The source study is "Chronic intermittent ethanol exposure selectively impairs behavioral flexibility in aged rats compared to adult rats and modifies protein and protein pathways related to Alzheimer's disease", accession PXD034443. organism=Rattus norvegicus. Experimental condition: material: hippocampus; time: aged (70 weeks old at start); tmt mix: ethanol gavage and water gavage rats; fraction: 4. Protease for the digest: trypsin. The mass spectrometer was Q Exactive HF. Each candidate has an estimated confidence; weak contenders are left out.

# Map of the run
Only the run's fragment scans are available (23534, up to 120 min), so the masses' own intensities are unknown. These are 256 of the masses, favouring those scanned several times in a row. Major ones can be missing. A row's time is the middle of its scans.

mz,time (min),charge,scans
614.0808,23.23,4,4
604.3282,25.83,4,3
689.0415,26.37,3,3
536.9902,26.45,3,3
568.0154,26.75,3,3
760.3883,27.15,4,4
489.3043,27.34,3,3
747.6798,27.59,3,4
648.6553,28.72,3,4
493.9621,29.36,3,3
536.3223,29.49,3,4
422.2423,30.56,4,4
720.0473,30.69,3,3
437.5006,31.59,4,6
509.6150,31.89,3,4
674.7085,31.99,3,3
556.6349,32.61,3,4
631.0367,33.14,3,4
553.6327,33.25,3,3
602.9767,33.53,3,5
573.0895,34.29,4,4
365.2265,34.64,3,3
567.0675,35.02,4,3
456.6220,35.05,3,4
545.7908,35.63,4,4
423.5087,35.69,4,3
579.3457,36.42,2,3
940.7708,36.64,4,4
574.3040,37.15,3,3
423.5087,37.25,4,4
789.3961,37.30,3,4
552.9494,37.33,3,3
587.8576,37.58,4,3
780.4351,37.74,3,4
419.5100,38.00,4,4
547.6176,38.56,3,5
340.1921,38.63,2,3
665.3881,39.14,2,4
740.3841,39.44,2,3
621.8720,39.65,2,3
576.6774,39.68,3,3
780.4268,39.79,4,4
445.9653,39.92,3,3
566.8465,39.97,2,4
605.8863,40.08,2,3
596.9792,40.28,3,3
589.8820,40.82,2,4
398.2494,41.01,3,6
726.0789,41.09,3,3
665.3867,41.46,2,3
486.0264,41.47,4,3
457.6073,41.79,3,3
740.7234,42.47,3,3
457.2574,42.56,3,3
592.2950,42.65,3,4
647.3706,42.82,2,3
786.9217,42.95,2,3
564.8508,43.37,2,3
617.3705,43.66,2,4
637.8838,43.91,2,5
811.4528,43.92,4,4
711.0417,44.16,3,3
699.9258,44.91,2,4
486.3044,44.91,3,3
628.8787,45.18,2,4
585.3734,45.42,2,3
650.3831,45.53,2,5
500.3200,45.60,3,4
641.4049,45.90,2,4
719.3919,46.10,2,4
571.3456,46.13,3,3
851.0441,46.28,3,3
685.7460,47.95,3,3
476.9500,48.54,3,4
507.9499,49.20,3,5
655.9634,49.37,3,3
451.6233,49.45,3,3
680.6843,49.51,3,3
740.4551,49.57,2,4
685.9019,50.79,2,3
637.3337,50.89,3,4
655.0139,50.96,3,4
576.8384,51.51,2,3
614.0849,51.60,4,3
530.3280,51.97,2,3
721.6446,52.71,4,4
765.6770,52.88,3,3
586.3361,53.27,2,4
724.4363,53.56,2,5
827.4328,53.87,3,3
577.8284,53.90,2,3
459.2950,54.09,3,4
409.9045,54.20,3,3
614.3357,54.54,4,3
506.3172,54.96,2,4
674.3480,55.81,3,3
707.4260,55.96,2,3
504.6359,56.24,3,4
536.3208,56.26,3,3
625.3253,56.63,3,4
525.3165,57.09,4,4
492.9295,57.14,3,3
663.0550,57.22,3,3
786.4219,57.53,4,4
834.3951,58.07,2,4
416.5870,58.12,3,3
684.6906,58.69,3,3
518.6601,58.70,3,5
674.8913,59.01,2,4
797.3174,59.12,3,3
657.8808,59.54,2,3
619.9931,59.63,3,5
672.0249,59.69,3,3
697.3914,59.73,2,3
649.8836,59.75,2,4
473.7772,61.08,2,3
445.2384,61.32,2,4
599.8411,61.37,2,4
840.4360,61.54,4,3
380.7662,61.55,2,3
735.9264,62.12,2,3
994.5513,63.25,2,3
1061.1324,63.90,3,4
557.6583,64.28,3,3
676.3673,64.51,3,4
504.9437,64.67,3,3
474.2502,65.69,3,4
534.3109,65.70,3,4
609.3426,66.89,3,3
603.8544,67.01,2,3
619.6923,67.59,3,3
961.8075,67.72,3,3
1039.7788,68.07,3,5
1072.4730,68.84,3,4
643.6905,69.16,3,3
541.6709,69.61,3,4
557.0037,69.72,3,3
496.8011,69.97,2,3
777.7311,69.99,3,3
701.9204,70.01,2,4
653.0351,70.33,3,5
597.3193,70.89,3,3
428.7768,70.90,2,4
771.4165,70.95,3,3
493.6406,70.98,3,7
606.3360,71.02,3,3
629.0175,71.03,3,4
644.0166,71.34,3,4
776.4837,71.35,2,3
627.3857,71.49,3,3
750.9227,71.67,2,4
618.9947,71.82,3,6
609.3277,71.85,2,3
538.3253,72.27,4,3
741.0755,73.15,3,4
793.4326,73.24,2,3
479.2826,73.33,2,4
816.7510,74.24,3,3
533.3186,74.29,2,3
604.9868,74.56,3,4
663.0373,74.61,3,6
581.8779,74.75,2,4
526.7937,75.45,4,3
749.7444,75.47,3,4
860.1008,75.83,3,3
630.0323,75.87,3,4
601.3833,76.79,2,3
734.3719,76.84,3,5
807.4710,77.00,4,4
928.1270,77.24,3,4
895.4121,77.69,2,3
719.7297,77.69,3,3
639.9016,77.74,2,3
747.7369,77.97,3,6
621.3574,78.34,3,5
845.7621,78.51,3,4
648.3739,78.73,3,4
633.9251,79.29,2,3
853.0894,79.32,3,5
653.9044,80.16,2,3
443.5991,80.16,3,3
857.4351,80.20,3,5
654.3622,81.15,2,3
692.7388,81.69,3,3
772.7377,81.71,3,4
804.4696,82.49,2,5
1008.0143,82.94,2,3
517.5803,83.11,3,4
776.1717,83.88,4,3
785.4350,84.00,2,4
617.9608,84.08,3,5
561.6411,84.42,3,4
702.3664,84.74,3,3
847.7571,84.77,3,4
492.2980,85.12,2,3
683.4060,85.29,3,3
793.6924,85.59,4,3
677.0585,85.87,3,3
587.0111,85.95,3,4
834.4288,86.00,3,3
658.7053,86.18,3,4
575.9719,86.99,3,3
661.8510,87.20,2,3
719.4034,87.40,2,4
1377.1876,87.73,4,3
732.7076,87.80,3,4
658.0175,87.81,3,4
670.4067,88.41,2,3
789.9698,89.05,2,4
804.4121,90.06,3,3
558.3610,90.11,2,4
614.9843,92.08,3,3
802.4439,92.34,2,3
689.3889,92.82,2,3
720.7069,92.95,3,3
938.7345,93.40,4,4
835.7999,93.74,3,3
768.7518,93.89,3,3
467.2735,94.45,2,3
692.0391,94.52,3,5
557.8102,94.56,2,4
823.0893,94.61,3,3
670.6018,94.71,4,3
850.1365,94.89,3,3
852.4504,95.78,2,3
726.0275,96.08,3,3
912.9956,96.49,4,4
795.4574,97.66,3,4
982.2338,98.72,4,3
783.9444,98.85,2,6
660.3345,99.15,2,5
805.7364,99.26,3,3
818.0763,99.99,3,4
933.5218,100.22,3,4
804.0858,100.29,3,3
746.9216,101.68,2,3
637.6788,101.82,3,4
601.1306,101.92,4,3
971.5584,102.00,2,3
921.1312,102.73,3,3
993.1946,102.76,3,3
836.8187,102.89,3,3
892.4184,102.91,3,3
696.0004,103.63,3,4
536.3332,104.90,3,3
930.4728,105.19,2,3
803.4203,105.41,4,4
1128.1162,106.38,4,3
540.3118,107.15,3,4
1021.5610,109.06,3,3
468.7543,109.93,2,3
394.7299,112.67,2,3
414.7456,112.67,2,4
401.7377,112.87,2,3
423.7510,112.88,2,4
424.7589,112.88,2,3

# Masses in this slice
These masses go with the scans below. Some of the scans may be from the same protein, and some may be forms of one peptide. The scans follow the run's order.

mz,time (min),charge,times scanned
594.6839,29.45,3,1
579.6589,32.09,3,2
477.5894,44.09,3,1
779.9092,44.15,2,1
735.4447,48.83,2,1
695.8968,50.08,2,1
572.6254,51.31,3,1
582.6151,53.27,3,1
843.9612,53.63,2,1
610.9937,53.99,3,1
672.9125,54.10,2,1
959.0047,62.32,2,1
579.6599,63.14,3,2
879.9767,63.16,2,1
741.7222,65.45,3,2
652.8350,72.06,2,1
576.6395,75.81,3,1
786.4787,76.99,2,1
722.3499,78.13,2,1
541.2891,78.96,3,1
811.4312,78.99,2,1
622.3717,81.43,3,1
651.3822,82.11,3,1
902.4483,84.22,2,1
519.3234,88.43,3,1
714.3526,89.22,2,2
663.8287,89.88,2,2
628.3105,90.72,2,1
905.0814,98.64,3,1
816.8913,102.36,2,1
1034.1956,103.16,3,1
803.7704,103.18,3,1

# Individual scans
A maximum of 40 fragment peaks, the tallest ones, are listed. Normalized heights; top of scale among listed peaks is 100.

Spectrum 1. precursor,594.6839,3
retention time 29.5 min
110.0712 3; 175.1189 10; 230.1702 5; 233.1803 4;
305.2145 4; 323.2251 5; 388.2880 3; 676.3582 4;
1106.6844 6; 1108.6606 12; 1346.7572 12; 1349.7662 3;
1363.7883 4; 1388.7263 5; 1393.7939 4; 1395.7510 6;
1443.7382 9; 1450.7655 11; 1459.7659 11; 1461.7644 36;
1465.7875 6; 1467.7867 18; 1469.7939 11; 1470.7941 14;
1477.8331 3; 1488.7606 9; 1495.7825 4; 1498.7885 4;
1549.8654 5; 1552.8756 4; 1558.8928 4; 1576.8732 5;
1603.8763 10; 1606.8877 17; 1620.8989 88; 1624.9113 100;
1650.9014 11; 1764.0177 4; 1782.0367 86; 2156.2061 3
Peaks accounted for: 175.12 = y1, 1106.68 = y7, 1363.79 = y9, 676.36 = b3, 1108.66 = b4, 1393.79 = b7, 1346.76 = y9-NH3, 1782.04 = precursor, 305.21 = tag ion
Candidates, best first: {"(tmtpro)-NQEK(tmtpro)PSTLTR": "90%"}

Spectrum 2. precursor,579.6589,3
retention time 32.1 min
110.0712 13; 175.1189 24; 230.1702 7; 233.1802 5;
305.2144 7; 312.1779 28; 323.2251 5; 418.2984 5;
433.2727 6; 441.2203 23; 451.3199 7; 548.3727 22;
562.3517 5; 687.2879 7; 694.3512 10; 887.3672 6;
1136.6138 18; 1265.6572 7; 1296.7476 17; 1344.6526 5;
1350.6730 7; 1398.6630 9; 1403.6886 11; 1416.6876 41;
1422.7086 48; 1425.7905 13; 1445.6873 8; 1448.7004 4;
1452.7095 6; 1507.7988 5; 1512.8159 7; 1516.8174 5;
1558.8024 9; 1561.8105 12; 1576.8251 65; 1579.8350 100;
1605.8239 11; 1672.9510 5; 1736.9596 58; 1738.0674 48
Peaks accounted for: 175.12 = y1, 312.18 = y2, 441.22 = y3, 687.29 = y5, 887.37 = y7, 418.30 = b1, 1296.75 = b6, 1425.79 = b7, 1736.96 = precursor, 110.07 = imm. H, 305.21 = tag ion
Candidates, best first: {"(tmtpro)-LK(tmtpro)AEMDEHR": "99%"}

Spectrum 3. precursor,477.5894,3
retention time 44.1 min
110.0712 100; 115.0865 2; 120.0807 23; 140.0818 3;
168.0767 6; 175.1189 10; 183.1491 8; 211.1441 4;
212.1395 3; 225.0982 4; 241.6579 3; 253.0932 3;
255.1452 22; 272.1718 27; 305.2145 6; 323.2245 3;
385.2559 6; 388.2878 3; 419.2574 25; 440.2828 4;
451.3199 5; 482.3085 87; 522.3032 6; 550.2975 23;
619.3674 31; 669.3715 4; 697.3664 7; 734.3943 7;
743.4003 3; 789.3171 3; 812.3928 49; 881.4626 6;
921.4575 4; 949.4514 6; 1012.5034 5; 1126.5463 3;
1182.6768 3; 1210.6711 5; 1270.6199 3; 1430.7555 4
Peaks accounted for: 175.12 = y1, 272.17 = y2, 385.26 = y3, 482.31 = y4, 241.66 = y4++, 619.37 = y5, 734.39 = y6, 881.46 = y7, 1012.50 = y8, 419.26 = b1, 550.30 = b2, 697.37 = b3, 812.39 = b4, 949.45 = b5, 255.15 = y2-NH3, 522.30 = a2, 669.37 = a3, 921.46 = a5, 1430.76 = precursor, 183.15 = int. PI-CO, 211.14 = int. PI, 225.10 = int. DH-CO, 253.09 = int. DH, 110.07 = imm. H, 120.08 = imm. F, 305.21 = tag ion
Candidates, best first: {"(tmtpro)-NMFDHPIPR": "99%"}

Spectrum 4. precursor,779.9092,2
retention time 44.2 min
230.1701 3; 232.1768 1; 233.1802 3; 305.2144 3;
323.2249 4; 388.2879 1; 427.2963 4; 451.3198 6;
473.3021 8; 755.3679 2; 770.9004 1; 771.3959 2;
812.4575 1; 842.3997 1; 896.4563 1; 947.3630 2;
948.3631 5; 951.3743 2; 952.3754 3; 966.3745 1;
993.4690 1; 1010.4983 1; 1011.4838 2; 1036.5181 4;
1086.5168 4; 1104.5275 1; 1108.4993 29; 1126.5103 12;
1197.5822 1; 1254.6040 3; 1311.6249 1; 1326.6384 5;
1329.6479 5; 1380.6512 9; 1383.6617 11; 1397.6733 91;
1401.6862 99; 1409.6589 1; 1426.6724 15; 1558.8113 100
Peaks accounted for: none made
Candidates, best first: no peptide assigned

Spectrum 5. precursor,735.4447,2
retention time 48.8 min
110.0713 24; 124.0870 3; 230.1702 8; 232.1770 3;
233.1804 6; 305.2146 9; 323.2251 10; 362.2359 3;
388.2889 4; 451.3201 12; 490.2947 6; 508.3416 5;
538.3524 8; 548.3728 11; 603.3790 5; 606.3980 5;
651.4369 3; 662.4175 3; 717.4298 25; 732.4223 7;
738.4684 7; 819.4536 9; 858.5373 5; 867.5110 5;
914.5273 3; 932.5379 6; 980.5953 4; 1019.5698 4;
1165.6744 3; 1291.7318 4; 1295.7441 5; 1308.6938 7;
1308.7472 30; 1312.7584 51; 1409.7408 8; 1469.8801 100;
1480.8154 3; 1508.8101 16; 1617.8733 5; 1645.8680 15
Peaks accounted for: 451.32 = y1, 538.35 = y2, 651.44 = y3, 738.47 = y4, 867.51 = y5, 980.60 = y6, 362.24 = b1, 490.29 = b2, 603.38 = b3, 732.42 = b4, 819.45 = b5, 932.54 = b6, 1019.57 = b7, 914.53 = b6-H2O, 1469.88 = precursor, 305.21 = tag ion
Candidates, best first: {"(tmtpro)-GQLESISK(tmtpro)": "99%"}

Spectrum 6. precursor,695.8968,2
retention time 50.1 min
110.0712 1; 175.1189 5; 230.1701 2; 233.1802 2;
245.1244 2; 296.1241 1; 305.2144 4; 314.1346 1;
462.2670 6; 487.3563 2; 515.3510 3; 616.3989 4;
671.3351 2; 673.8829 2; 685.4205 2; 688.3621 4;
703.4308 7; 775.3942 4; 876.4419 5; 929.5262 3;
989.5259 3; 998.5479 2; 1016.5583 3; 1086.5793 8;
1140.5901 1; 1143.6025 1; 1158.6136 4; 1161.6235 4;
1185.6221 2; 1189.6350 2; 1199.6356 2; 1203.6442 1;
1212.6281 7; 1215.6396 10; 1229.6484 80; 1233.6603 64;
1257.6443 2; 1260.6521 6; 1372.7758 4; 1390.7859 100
Peaks accounted for: 175.12 = y1, 462.27 = y4, 688.36 = y6, 775.39 = y7, 876.44 = y8, 989.53 = y9, 515.35 = b2, 616.40 = b3, 703.43 = b4, 929.53 = b6, 1016.56 = b7, 245.12 = y2-NH3, 671.34 = y6-NH3, 685.42 = b4-H2O, 998.55 = b7-H2O, 487.36 = a2, 1390.79 = precursor, 305.21 = tag ion
Candidates, best first: {"(tmtpro)-PLTSPESLSR": "99%"}

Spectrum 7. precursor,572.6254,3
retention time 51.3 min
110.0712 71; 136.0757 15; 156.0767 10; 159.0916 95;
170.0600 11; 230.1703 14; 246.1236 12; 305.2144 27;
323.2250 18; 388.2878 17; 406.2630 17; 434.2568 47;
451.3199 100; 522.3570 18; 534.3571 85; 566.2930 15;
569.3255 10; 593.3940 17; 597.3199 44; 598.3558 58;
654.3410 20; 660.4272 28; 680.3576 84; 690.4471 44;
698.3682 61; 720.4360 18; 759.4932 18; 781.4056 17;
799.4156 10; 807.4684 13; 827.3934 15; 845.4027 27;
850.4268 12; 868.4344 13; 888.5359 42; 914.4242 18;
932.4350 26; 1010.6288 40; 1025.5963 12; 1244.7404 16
Peaks accounted for: 451.32 = y1, 598.36 = y2, 434.26 = b1, 597.32 = b2, 698.37 = b3, 845.40 = b4, 932.44 = b5, 534.36 = y2-CH4SO, 720.44 = y3-CH4SO, 807.47 = y4-CH4SO, 680.36 = b3-H2O, 781.41 = b4-CH4SO, 827.39 = b4-H2O, 868.43 = b5-CH4SO, 914.42 = b5-H2O, 406.26 = a1, 569.33 = a2, 136.08 = imm. Y, 159.09 = imm. W, 305.21 = tag ion
Candidates, best first: {"(tmtpro)-EYTM(ox)SWM(ox)K(tmtpro)": "99%"}
Likely also present: (tmtpro)-LLEVEHPAAK(tmtpro) (3+, m/z 572.35): 522.36 = y2, 593.39 = y3, 660.43 = b3, 690.45 = y4, 759.49 = b4, 888.54 = b5, 1025.60 = b6

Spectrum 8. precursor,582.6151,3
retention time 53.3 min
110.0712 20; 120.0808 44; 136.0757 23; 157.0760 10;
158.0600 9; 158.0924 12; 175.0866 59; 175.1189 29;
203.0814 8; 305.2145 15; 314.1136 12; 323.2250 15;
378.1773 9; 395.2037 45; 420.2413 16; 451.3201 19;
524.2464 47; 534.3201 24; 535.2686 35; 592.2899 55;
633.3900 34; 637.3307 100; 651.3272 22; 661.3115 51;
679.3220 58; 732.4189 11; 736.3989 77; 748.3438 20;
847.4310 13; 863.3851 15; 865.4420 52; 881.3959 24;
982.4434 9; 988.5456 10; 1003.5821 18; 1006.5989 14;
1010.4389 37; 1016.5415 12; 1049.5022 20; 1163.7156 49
Peaks accounted for: 175.12 = y1, 395.20 = y3, 524.25 = y4, 637.33 = y5, 736.40 = y6, 865.44 = y7, 420.24 = b1, 535.27 = b2, 592.29 = b3, 679.32 = b4, 881.40 = b5, 1010.44 = b6, 158.09 = y1-NH3, 378.18 = y3-NH3, 847.43 = y7-H2O, 1049.50 = y8-H2O, 661.31 = b4-H2O, 863.39 = b5-H2O, 651.33 = a4, 982.44 = a6, 136.08 = imm. Y, 305.21 = tag ion
Candidates, best first: {"(tmtpro)-DDGSW(ox)EVIEGYR": "90%"}

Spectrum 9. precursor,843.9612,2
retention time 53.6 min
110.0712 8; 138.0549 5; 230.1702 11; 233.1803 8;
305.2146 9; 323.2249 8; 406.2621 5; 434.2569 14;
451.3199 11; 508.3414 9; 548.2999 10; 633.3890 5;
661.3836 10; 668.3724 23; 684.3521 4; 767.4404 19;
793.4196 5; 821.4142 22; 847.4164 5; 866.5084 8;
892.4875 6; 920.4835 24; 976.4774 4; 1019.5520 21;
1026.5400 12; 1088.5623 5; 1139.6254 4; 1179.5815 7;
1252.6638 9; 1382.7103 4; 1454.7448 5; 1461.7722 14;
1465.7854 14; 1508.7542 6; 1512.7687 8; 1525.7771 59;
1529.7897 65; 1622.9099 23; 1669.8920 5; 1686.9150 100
Peaks accounted for: 451.32 = y1, 508.34 = y2, 668.37 = y3, 767.44 = y4, 866.51 = y5, 1026.54 = y6, 1139.63 = y7, 434.26 = b1, 548.30 = b2, 661.38 = b3, 821.41 = b4, 920.48 = b5, 1019.55 = b6, 1179.58 = b7, 406.26 = a1, 633.39 = a3, 793.42 = a4, 892.49 = a5, 1686.92 = precursor, 305.21 = tag ion
Candidates, best first: {"(tmtpro)-ENLC(cam)VVC(cam)GK(tmtpro)": "99%"}

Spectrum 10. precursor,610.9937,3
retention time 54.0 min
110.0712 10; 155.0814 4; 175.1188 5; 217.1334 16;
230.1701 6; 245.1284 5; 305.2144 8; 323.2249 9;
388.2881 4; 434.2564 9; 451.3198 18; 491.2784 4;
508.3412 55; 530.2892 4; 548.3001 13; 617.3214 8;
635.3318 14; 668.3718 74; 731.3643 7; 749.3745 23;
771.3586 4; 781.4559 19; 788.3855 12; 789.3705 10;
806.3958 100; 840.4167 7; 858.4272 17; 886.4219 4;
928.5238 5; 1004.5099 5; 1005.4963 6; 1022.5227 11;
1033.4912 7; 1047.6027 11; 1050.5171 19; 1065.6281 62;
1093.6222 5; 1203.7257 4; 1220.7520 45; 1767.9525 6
Peaks accounted for: 451.32 = y1, 508.34 = y2, 668.37 = y3, 781.46 = y4, 928.52 = y5, 434.26 = b1, 491.28 = b2, 548.30 = b3, 635.33 = b4, 749.37 = b5, 806.40 = b6, 1050.52 = b8, 530.29 = b3-H2O, 617.32 = b4-H2O, 731.36 = b5-H2O, 788.39 = b6-H2O, 789.37 = b6-NH3, 886.42 = b7-NH3, 1033.49 = b8-NH3, 1022.52 = a8, 155.08 = int. GP, 217.13 = int. PF-CO, 245.13 = int. PF, 305.21 = tag ion
Candidates, best first: {"(tmtpro)-EGGSNGPFLC(cam)GK(tmtpro)": "99%"}

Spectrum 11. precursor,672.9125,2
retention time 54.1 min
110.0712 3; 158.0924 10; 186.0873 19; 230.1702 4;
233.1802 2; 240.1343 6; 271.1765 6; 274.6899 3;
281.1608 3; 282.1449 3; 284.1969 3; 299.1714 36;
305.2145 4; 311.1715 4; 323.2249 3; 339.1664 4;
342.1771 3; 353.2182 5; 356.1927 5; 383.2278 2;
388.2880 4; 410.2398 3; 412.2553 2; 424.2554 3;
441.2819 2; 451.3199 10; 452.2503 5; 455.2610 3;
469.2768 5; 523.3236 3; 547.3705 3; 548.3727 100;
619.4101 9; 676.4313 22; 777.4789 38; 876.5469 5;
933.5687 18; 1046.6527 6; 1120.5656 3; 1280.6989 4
Peaks accounted for: 451.32 = y1, 548.37 = y2, 619.41 = y3, 676.43 = y4, 777.48 = y5, 876.55 = y6, 933.57 = y7, 1046.65 = y8, 186.09 = b2, 299.17 = b3, 412.26 = b4, 469.28 = b5, 281.16 = b3-H2O, 282.14 = b3-NH3, 452.25 = b5-NH3, 158.09 = a2, 271.18 = a3, 441.28 = a5, 284.20 = int. LLG, 305.21 = tag ion
Candidates, best first: {"NALLGVTGAPK(tmtpro)": "99%"}

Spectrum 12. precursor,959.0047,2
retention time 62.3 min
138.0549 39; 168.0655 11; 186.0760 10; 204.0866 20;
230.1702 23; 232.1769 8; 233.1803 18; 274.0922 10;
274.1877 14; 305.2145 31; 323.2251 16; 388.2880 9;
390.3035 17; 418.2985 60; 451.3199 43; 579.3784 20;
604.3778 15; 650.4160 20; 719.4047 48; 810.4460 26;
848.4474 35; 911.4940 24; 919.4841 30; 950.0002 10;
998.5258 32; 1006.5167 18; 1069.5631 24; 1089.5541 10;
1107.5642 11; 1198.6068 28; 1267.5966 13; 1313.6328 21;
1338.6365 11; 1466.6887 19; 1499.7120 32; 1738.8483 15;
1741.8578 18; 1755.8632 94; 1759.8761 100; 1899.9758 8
Peaks accounted for: 451.32 = y1, 579.38 = y2, 650.42 = y3, 810.45 = y4, 911.49 = y5, 998.53 = y6, 1069.56 = y7, 1198.61 = y8, 1313.63 = y9, 1499.71 = y10, 418.30 = b1, 604.38 = b2, 719.40 = b3, 848.45 = b4, 919.48 = b5, 1006.52 = b6, 1107.56 = b7, 1267.60 = b8, 1338.64 = b9, 1466.69 = b10, 1089.55 = b7-H2O, 390.30 = a1, 950.00 = precursor-H2O++, 305.21 = tag ion
Candidates, best first: {"(tmtpro)-LWDEASTC(cam)AQK(tmtpro)": "99%"}

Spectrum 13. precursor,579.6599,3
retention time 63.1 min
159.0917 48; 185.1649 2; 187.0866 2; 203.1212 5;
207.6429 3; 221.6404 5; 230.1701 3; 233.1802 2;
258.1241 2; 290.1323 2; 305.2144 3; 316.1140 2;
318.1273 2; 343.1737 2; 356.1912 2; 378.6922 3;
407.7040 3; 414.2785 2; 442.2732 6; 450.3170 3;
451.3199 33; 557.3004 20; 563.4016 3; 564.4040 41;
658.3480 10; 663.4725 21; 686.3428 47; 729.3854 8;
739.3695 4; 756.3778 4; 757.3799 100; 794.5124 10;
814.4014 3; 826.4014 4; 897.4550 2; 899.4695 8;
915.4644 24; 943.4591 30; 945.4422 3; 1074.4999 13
Peaks accounted for: 451.32 = y1, 564.40 = y2, 663.47 = y3, 794.51 = y4, 442.27 = b1, 221.64 = b1++, 557.30 = b2, 686.34 = b3, 757.38 = b4, 943.46 = b5, 1074.50 = b6, 739.37 = b4-H2O, 414.28 = a1, 658.35 = a3, 729.39 = a4, 915.46 = a5, 258.12 = int. AW, 290.13 = int. WM-CO, 316.11 = int. DEA, 318.13 = int. WM, 159.09 = imm. W, 305.21 = tag ion
Candidates, best first: {"(tmtpro)-HDEAWMVLK(tmtpro)": "99%"}

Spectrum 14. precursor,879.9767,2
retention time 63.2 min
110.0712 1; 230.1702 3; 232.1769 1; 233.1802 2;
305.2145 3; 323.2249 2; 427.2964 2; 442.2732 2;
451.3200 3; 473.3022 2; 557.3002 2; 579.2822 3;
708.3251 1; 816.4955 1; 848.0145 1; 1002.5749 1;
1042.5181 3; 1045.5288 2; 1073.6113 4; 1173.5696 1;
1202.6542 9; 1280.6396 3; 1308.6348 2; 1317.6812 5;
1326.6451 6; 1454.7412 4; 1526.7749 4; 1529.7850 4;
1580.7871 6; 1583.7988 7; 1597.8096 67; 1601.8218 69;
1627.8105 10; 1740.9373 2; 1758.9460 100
Peaks accounted for: none made
Candidates, best first: unassigned

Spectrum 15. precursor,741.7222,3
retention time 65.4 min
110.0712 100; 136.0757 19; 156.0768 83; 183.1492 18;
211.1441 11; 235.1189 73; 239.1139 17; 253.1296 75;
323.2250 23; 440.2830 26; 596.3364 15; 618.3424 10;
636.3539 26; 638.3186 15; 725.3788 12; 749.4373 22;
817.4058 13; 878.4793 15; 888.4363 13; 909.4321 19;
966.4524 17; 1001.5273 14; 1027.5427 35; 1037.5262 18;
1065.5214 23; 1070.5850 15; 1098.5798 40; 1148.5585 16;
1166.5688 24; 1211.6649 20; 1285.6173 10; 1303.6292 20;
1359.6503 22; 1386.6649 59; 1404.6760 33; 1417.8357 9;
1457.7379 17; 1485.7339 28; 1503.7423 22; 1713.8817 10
Peaks accounted for: none made
Candidates, best first: not identified

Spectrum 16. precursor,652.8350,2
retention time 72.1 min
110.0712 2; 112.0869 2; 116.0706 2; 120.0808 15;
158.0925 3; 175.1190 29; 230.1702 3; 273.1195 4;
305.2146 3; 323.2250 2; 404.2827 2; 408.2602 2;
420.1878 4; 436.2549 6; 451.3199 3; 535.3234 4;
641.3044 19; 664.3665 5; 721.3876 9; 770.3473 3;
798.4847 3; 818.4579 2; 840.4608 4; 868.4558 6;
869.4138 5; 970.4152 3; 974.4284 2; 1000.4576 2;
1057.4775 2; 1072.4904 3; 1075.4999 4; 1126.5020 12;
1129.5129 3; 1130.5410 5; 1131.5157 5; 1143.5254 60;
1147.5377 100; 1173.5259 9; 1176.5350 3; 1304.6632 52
Peaks accounted for: 175.12 = y1, 641.30 = y5, 770.35 = y6, 869.41 = y7, 436.25 = b1, 535.32 = b2, 664.37 = b3, 721.39 = b4, 868.46 = b5, 1130.54 = b7, 158.09 = y1-NH3, 273.12 = y2-NH3, 420.19 = y3-NH3, 408.26 = a1, 840.46 = a5, 1304.66 = precursor, 112.09 = imm. R-NH3, 120.08 = imm. F, 305.21 = tag ion
Candidates, best first: {"(tmtpro)-MVEGFFDR": "99%"}

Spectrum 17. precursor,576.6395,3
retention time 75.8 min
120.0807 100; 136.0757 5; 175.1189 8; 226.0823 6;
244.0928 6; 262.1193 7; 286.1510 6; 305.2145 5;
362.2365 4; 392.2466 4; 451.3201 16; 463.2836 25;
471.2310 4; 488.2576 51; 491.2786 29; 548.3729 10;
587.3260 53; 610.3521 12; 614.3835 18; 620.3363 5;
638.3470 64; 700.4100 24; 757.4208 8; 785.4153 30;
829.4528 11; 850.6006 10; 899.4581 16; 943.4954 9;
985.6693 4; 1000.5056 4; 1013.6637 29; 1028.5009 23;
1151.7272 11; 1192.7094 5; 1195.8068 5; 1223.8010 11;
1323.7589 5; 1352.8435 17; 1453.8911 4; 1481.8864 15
Peaks accounted for: 175.12 = y1, 488.26 = y4, 587.33 = y5, 700.41 = y6, 829.45 = y7, 943.50 = y8, 362.24 = b1, 491.28 = b2, 638.35 = b3, 785.42 = b4, 899.46 = b5, 1028.50 = b6, 286.15 = y2-NH3, 471.23 = y4-NH3, 620.34 = b3-H2O, 463.28 = a2, 610.35 = a3, 757.42 = a4, 1000.51 = a6, 226.08 = int. NE-H2O, 244.09 = int. NE, 262.12 = int. FN, 120.08 = imm. F, 305.21 = tag ion
Candidates, best first: {"(tmtpro)-GEFFNELVGQQR": "99%"}

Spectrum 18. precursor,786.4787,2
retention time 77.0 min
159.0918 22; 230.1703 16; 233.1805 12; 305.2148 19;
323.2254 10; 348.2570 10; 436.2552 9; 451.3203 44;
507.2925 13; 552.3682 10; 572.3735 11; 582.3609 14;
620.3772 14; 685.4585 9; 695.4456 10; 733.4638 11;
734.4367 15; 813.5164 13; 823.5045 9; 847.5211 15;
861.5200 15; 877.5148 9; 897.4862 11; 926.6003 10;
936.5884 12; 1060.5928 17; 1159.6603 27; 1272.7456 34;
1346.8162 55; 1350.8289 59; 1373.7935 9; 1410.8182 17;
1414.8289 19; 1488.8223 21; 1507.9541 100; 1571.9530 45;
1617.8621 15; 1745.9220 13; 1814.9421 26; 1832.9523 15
Peaks accounted for: 451.32 = y1, 436.26 = b1, 507.29 = b2, 620.38 = b3, 733.46 = b4, 861.52 = b5, 1571.95 = precursor, 305.21 = tag ion
Candidates, best first: {"(tmtpro)-MAILQIM(ox)K(tmtpro)": "55%", "(tmtpro)-M(ox)AILQIMK(tmtpro)": "30%"}

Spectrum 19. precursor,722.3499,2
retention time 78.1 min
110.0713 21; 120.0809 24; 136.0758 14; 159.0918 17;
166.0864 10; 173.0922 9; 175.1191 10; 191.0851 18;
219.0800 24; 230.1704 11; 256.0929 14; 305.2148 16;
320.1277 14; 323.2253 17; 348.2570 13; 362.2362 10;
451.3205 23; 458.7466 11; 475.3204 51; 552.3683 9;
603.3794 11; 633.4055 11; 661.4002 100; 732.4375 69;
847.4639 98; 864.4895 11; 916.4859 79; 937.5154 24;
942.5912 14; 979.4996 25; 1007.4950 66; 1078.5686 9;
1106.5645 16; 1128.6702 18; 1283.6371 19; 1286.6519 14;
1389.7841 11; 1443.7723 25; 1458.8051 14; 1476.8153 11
Peaks accounted for: 362.24 = b1, 475.32 = b2, 661.40 = b3, 732.44 = b4, 847.46 = b5, 1007.50 = b6, 1106.56 = b7, 173.09 = y2-H2O, 320.13 = y3-H2O, 633.41 = a3, 979.50 = a6, 1078.57 = a7, 191.09 = int. M(ox)A-CO, 219.08 = int. M(ox)A, 159.09 = imm. W, 305.21 = tag ion
Candidates, best first: {"(tmtpro)-GLWADC(cam)VM(ox)AT": "99%"}

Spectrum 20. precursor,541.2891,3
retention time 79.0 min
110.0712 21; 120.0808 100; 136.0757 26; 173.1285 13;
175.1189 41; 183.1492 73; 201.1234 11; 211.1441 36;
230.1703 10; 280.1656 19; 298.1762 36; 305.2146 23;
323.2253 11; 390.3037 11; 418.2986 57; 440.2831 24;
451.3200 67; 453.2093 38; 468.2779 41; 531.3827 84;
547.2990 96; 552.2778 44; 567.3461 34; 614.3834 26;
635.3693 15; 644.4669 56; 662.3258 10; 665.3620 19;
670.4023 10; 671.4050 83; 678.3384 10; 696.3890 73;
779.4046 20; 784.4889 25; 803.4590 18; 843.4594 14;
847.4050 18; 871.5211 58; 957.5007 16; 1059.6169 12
Peaks accounted for: 175.12 = y1, 453.21 = y3, 552.28 = y4, 665.36 = y5, 779.40 = y6, 468.28 = b1, 567.35 = b2, 696.39 = b3, 843.46 = b4, 957.50 = b5, 440.28 = a1, 120.08 = imm. F, 136.08 = imm. Y, 305.21 = tag ion
Candidates, best first: {"(tmtpro)-YVEFNLVYDR": "99%"}

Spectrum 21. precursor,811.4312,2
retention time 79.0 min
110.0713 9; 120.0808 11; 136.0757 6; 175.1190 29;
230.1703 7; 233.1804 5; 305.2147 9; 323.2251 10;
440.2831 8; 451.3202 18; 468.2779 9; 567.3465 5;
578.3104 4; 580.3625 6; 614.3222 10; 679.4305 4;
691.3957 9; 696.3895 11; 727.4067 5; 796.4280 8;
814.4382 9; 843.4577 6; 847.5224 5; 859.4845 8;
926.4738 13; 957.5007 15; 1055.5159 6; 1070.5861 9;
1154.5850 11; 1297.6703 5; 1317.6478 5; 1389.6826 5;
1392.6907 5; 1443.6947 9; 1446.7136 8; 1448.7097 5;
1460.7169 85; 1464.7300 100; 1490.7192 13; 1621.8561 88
Same neutral mass as scan 20, in a different charge state and at about the same time. Recurring here: scan 20's b1, b2, b3, b4, b5 and y1.
Peaks accounted for: 175.12 = y1, 926.47 = y7, 1055.52 = y8, 1154.59 = y9, 468.28 = b1, 567.35 = b2, 696.39 = b3, 843.46 = b4, 957.50 = b5, 1070.59 = b6, 440.28 = a1, 1621.86 = precursor, 120.08 = imm. F, 136.08 = imm. Y, 305.21 = tag ion
Candidates, best first: {"(tmtpro)-YVEFNLVYDR": "99%"}

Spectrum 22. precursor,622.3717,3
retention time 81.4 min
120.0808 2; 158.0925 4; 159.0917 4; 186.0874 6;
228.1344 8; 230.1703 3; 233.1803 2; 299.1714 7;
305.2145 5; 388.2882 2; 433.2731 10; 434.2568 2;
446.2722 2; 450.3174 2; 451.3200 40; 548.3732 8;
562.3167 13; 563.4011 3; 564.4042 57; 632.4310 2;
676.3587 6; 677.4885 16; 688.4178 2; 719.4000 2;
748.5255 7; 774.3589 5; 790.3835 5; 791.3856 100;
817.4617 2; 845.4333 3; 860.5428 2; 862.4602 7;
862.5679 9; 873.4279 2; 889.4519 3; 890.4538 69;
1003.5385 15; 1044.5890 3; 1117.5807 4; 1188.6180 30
Peaks accounted for: 451.32 = y1, 564.40 = y2, 677.49 = y3, 748.53 = y4, 862.57 = y5, 433.27 = b1, 562.32 = b2, 676.36 = b3, 791.39 = b4, 890.45 = b5, 1003.54 = b6, 1117.58 = b7, 1188.62 = b8, 774.36 = b4-NH3, 873.43 = b5-NH3, 862.46 = a5, 158.09 = int. NA-CO, 186.09 = int. NA, 228.13 = int. IN, 299.17 = int. INA, 305.21 = tag ion
Candidates, best first: {"(tmtpro)-QENDVINAILK(tmtpro)": "99%"}

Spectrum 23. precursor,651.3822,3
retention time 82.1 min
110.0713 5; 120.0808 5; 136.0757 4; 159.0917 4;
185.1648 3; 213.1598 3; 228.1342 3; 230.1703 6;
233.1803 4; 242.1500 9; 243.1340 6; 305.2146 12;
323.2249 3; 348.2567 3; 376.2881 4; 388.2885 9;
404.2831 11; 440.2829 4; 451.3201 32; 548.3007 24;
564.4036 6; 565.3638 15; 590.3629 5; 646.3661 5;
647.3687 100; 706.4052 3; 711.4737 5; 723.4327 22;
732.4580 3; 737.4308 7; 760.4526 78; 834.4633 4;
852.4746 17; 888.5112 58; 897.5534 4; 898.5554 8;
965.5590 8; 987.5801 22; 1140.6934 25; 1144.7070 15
Peaks accounted for: 451.32 = y1, 565.36 = y2, 723.43 = y4, 852.47 = y5, 965.56 = y6, 548.30 = b3, 647.37 = b4, 760.45 = b5, 888.51 = b6, 987.58 = b7, 706.41 = y4-NH3, 834.46 = y5-H2O, 348.26 = a1, 732.46 = a5, 185.16 = int. VI-CO, 213.16 = int. VI, 228.13 = int. QV, 242.15 = int. IQ, 243.13 = int. LE, 305.21 = tag ion
Candidates, best first: {"(tmtpro)-AGDVIQVLEASNK(tmtpro)": "99%"}

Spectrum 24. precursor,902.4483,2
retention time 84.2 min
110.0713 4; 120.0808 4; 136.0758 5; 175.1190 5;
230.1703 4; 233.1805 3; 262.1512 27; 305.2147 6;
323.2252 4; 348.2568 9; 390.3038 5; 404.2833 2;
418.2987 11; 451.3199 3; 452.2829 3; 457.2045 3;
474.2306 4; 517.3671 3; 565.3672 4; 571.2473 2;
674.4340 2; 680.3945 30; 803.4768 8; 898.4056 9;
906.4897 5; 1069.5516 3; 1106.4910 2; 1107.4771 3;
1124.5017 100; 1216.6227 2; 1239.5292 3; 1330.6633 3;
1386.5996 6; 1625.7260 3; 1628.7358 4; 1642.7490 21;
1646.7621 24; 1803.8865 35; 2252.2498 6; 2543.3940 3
Peaks accounted for: 175.12 = y1, 262.15 = y2, 474.23 = y4, 898.41 = y7, 1124.50 = y9, 1239.53 = y10, 1386.60 = y11, 418.30 = b1, 565.37 = b2, 680.39 = b3, 906.49 = b5, 1069.55 = b6, 1216.62 = b7, 1330.66 = b8, 457.20 = y4-NH3, 571.25 = y5-NH3, 1106.49 = y9-H2O, 1107.48 = y9-NH3, 390.30 = a1, 1803.89 = precursor, 120.08 = imm. F, 136.08 = imm. Y, 305.21 = tag ion
Candidates, best first: {"(tmtpro)-LFDPEYFNPDSR": "99%"}

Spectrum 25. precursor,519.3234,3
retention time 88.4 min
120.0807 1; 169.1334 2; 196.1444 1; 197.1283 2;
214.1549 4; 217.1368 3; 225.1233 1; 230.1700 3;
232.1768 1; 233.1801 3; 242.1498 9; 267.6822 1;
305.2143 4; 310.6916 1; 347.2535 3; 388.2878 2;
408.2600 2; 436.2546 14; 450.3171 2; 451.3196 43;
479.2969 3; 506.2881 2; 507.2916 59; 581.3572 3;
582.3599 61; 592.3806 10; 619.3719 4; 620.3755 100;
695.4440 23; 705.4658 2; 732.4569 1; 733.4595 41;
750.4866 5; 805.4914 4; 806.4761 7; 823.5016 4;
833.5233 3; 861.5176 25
Peaks accounted for: 451.32 = y1, 582.36 = y2, 695.44 = y3, 823.50 = y4, 436.25 = b1, 507.29 = b2, 620.38 = b3, 733.46 = b4, 861.52 = b5, 805.49 = y4-H2O, 806.48 = y4-NH3, 408.26 = a1, 479.30 = a2, 592.38 = a3, 705.47 = a4, 833.52 = a5, 214.15 = int. LQ-CO, 242.15 = int. LQ, 305.21 = tag ion
Candidates, best first: {"(tmtpro)-MAILQIMK(tmtpro)": "99%"}

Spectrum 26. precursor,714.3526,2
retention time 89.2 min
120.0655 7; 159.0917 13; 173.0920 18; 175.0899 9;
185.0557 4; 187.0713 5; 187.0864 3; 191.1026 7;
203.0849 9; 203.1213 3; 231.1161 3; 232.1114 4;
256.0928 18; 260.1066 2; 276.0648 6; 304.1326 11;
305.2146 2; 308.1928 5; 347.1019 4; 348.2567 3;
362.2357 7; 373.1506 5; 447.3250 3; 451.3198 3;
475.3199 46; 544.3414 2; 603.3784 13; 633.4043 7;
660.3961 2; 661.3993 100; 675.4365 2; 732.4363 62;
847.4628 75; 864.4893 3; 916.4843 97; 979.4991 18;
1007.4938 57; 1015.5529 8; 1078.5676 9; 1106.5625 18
Against scan 19, this peptide measures about 15.99 Da lighter. Recurring here: that scan's b1, b2, b3, b4, b5, b6 and b7.
Peaks accounted for: 120.07 = y1, 191.10 = y2, 362.24 = b1, 475.32 = b2, 661.40 = b3, 732.44 = b4, 847.46 = b5, 1007.49 = b6, 1106.56 = b7, 173.09 = y2-H2O, 304.13 = y3-H2O, 447.33 = a2, 633.40 = a3, 979.50 = a6, 1078.57 = a7, 175.09 = int. MA-CO, 187.07 = int. AD, 203.08 = int. MA, 203.12 = int. VM-CO, 231.12 = int. VM, 232.11 = int. C(cam)V-CO, 260.11 = int. C(cam)V, 276.06 = int. DC(cam), 347.10 = int. ADC(cam), 373.15 = int. WAD, 159.09 = imm. W, 305.21 = tag ion
Candidates, best first: {"(tmtpro)-GLWADC(cam)VMAT": "99%"}

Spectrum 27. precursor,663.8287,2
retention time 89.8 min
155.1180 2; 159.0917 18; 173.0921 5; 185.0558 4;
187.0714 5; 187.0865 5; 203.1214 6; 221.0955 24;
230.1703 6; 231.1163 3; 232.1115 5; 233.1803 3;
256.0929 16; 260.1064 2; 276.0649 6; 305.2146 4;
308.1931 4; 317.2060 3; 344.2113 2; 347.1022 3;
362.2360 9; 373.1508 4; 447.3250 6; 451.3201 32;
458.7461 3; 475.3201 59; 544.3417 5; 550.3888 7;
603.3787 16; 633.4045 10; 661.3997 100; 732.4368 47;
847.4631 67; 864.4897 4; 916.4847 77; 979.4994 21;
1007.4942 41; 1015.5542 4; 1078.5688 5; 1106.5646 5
Against scan 26, the neutral mass is about 101.05 Da lighter. The peaks in common include that scan's b1, b2, b3, b4, b5, b6 and b7.
Peaks accounted for: 221.10 = y2, 362.24 = b1, 475.32 = b2, 661.40 = b3, 732.44 = b4, 847.46 = b5, 1007.49 = b6, 1106.56 = b7, 447.33 = a2, 633.40 = a3, 979.50 = a6, 1078.57 = a7, 187.07 = int. AD, 203.12 = int. VM-CO, 231.12 = int. VM, 232.11 = int. C(cam)V-CO, 260.11 = int. C(cam)V, 276.06 = int. DC(cam), 347.10 = int. ADC(cam), 373.15 = int. WAD, 159.09 = imm. W, 305.21 = tag ion
Candidates, best first: {"(tmtpro)-GLWADC(cam)VMA": "99%"}

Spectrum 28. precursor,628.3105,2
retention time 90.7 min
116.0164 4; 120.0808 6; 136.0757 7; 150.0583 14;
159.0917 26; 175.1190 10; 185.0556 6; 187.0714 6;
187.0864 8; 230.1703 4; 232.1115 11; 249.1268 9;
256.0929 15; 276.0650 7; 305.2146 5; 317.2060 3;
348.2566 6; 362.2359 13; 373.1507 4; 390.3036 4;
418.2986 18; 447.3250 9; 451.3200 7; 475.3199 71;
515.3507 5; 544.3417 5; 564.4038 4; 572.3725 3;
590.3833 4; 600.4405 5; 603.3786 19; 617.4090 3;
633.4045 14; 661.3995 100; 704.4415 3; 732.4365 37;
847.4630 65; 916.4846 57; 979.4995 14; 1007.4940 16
Relative to scan 27, the neutral mass is about 71.04 Da lighter. Recurring here: scan 27's b1, b2, b3, b4, b5 and b6. Moved by the same mass: scan 27's y2 to 150.06 (y1 here).
Peaks accounted for: 150.06 = y1, 249.13 = y2, 362.24 = b1, 475.32 = b2, 661.40 = b3, 732.44 = b4, 847.46 = b5, 1007.49 = b6, 447.33 = a2, 633.40 = a3, 704.44 = a4, 979.50 = a6, 187.07 = int. AD, 276.07 = int. DC(cam), 373.15 = int. WAD, 159.09 = imm. W, 305.21 = tag ion
Candidates, best first: {"(tmtpro)-GLWADC(cam)VM": "99%"}

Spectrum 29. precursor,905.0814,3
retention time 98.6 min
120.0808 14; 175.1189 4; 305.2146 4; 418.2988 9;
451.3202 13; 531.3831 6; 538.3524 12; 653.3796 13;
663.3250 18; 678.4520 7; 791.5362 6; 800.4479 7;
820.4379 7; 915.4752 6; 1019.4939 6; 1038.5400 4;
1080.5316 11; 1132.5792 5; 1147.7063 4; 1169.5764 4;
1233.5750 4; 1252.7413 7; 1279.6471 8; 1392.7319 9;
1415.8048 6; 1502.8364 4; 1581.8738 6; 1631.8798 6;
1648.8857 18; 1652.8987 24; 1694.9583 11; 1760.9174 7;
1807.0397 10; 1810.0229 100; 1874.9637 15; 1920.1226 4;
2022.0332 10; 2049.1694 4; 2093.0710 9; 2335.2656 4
Peaks accounted for: 451.32 = y1, 538.35 = y2, 653.38 = y3, 800.45 = y4, 915.48 = y5, 1233.58 = y9, 1169.58 = y9-CH4SO, 120.08 = imm. F, 305.21 = tag ion
Candidates, best first: {"TGQTDPFLGMMMGLGGGM(ox)DFDSK(tmtpro)": "75%"}

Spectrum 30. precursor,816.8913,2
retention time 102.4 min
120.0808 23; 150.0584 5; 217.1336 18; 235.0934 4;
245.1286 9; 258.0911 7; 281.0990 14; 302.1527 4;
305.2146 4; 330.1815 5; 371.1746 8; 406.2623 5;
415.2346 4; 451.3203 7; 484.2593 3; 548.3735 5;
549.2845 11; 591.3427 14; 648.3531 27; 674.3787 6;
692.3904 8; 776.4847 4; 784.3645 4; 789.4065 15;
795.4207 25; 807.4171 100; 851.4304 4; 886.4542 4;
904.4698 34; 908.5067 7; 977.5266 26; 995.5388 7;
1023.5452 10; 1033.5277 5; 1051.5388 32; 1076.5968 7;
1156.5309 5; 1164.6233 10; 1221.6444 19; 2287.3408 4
Peaks accounted for: 150.06 = y1, 281.10 = y2, 406.26 = b1, 591.34 = b3, 692.39 = b4, 807.42 = b5, 904.47 = b6, 1051.54 = b7, 1164.62 = b8, 1221.64 = b9, 674.38 = b4-H2O, 789.41 = b5-H2O, 886.45 = b6-H2O, 1033.53 = b7-H2O, 1023.55 = a7, 217.13 = int. PF-CO, 245.13 = int. PF, 302.15 = int. LGM, 415.23 = int. PFLG, 120.08 = imm. F, 305.21 = tag ion
Candidates, best first: {"(tmtpro)-TGQTDPFLGMMM": "99%"}

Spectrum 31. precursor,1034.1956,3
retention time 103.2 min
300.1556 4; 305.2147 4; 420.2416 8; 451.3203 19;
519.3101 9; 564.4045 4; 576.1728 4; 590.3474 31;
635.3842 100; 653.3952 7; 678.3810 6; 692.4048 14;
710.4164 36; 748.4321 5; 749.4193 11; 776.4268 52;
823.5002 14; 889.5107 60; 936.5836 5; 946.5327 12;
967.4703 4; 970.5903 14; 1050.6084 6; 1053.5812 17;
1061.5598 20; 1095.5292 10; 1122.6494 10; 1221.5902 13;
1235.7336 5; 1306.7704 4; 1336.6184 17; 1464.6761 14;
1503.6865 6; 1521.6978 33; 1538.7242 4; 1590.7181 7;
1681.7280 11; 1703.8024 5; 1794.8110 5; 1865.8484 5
Peaks accounted for: 451.32 = y1, 653.40 = y2, 710.42 = y3, 823.50 = y4, 936.58 = y5, 1122.65 = y7, 1235.73 = y8, 1306.77 = y9, 420.24 = b1, 519.31 = b2, 590.35 = b3, 776.43 = b4, 889.51 = b5, 946.53 = b6, 1061.56 = b7, 1221.59 = b8, 1336.62 = b9, 1464.68 = b10, 1521.70 = b11, 1681.73 = b12, 1794.81 = b13, 1865.85 = b14, 635.38 = y2-H2O, 692.40 = y3-H2O, 1503.69 = b11-H2O, 748.43 = a4, 300.16 = int. LAD, 305.21 = tag ion
Candidates, best first: {"(tmtpro)-DVAWLGDC(cam)DQGC(cam)LALADLLGW(ox)K(tmtpro)": "90%"}

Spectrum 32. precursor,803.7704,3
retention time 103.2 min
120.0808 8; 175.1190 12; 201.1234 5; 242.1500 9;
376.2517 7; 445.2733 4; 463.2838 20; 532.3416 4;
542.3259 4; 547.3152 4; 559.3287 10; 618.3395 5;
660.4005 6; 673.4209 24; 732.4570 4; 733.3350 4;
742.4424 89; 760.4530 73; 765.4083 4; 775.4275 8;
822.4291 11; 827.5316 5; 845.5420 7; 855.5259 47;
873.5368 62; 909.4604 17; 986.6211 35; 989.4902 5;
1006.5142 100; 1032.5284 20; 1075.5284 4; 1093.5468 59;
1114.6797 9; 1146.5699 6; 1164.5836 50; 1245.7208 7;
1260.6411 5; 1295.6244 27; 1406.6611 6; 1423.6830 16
Peaks accounted for: 175.12 = y1, 618.34 = y5, 765.41 = y6, 822.43 = y7, 909.46 = y8, 1006.51 = y9, 1093.55 = y10, 1164.58 = y11, 1295.62 = y12, 1423.68 = y13, 376.25 = b1, 463.28 = b2, 673.42 = b4, 760.45 = b5, 873.54 = b6, 986.62 = b7, 1114.68 = b8, 1245.72 = b9, 989.49 = y9-NH3, 1075.53 = y10-H2O, 1146.57 = y11-H2O, 1406.66 = y13-NH3, 445.27 = b2-H2O, 542.33 = b3-H2O, 742.44 = b5-H2O, 855.53 = b6-H2O, 532.34 = a3, 732.46 = a5, 845.54 = a6, 201.12 = int. LS, 242.15 = int. LQ, 120.08 = imm. F
Candidates, best first: {"(tmtpro)-ASPLSLLQMASPSGFC(cam)ALVR": "99%"}

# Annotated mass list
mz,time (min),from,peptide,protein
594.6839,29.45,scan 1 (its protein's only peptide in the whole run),(tmtpro)-NQEK(tmtpro)PSTLTR,Cers6 (rests on one peptide)
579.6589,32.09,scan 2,(tmtpro)-LK(tmtpro)AEMDEHR,Taok1 (or a close relative)
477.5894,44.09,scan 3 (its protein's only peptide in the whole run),(tmtpro)-NMFDHPIPR,Ufd1 (rests on one peptide)
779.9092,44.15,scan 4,not assigned,-
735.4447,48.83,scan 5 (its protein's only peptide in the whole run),(tmtpro)-GQLESISK(tmtpro),Frmpd3 (rests on one peptide)
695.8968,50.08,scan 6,(tmtpro)-PLTSPESLSR,Bag6
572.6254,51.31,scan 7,(tmtpro)-EYTM(ox)SWM(ox)K(tmtpro),Sirt2
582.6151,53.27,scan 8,(tmtpro)-DDGSW(ox)EVIEGYR,Glud1
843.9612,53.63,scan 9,(tmtpro)-ENLC(cam)VVC(cam)GK(tmtpro),Exd2
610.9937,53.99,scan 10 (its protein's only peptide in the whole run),(tmtpro)-EGGSNGPFLC(cam)GK(tmtpro),Galns (rests on one peptide)
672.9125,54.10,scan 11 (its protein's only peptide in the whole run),NALLGVTGAPK(tmtpro),Vcpip1 (rests on one peptide)
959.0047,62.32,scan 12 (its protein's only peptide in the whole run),(tmtpro)-LWDEASTC(cam)AQK(tmtpro),Cdc23 (rests on one peptide)
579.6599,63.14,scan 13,(tmtpro)-HDEAWMVLK(tmtpro),Sv2a
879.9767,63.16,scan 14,not assigned,-
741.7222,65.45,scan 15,not assigned,-
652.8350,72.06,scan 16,(tmtpro)-MVEGFFDR,Glud1
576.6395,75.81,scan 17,(tmtpro)-GEFFNELVGQQR,Itgb1
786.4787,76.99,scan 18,(tmtpro)-MAILQIM(ox)K(tmtpro) (site uncertain),Trim28
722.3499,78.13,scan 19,(tmtpro)-GLWADC(cam)VM(ox)AT,Cldn11
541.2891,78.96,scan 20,(tmtpro)-YVEFNLVYDR,Cpox
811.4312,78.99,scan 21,(tmtpro)-YVEFNLVYDR,Cpox
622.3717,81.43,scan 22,(tmtpro)-QENDVINAILK(tmtpro),Ralgapa1
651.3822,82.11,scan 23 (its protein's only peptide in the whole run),(tmtpro)-AGDVIQVLEASNK(tmtpro),Spata13 (rests on one peptide)
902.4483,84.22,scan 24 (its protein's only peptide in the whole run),(tmtpro)-LFDPEYFNPDSR,Sanbr (rests on one peptide)
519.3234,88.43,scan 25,(tmtpro)-MAILQIMK(tmtpro),Trim28
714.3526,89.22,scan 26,(tmtpro)-GLWADC(cam)VMAT,Cldn11
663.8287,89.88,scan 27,(tmtpro)-GLWADC(cam)VMA,Cldn11
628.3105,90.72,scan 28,(tmtpro)-GLWADC(cam)VM,Cldn11
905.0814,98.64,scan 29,TGQTDPFLGMMMGLGGGM(ox)DFDSK(tmtpro) (uncertain),"Sirt2, if the peptide is right"
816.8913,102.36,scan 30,(tmtpro)-TGQTDPFLGMMM,Sirt2
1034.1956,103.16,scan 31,(tmtpro)-DVAWLGDC(cam)DQGC(cam)LALADLLGW(ox)K(tmtpro),Sirt2
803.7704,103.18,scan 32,(tmtpro)-ASPLSLLQMASPSGFC(cam)ALVR,Exd2

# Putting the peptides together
- Scans 7, 30 and 31: 3 peptides of NAD-dependent protein deacetylase sirtuin-2 (Sirt2, Q5RJQ4). These scans cover residues 166-173, 253-264 and 280-301 of its 350 residues. Scan 29 may belong here too.
- Scans 8 and 16: 2 peptides of Glutamate dehydrogenase 1, mitochondrial (Glud1, P10860). These scans cover residues 69-76 and 125-136 of its 558 residues.
- Scans 9 and 32: 2 peptides of Exonuclease 3'-5' domain-containing protein 2 (Exd2, B2GUW4). These scans cover residues 145-164 and 444-452 of its 648 residues.
- Scans 19, 26, 27 and 28: 3 peptides of Claudin-11 (Cldn11, Q99P82). These scans cover residues 51-60 of its 207 residues.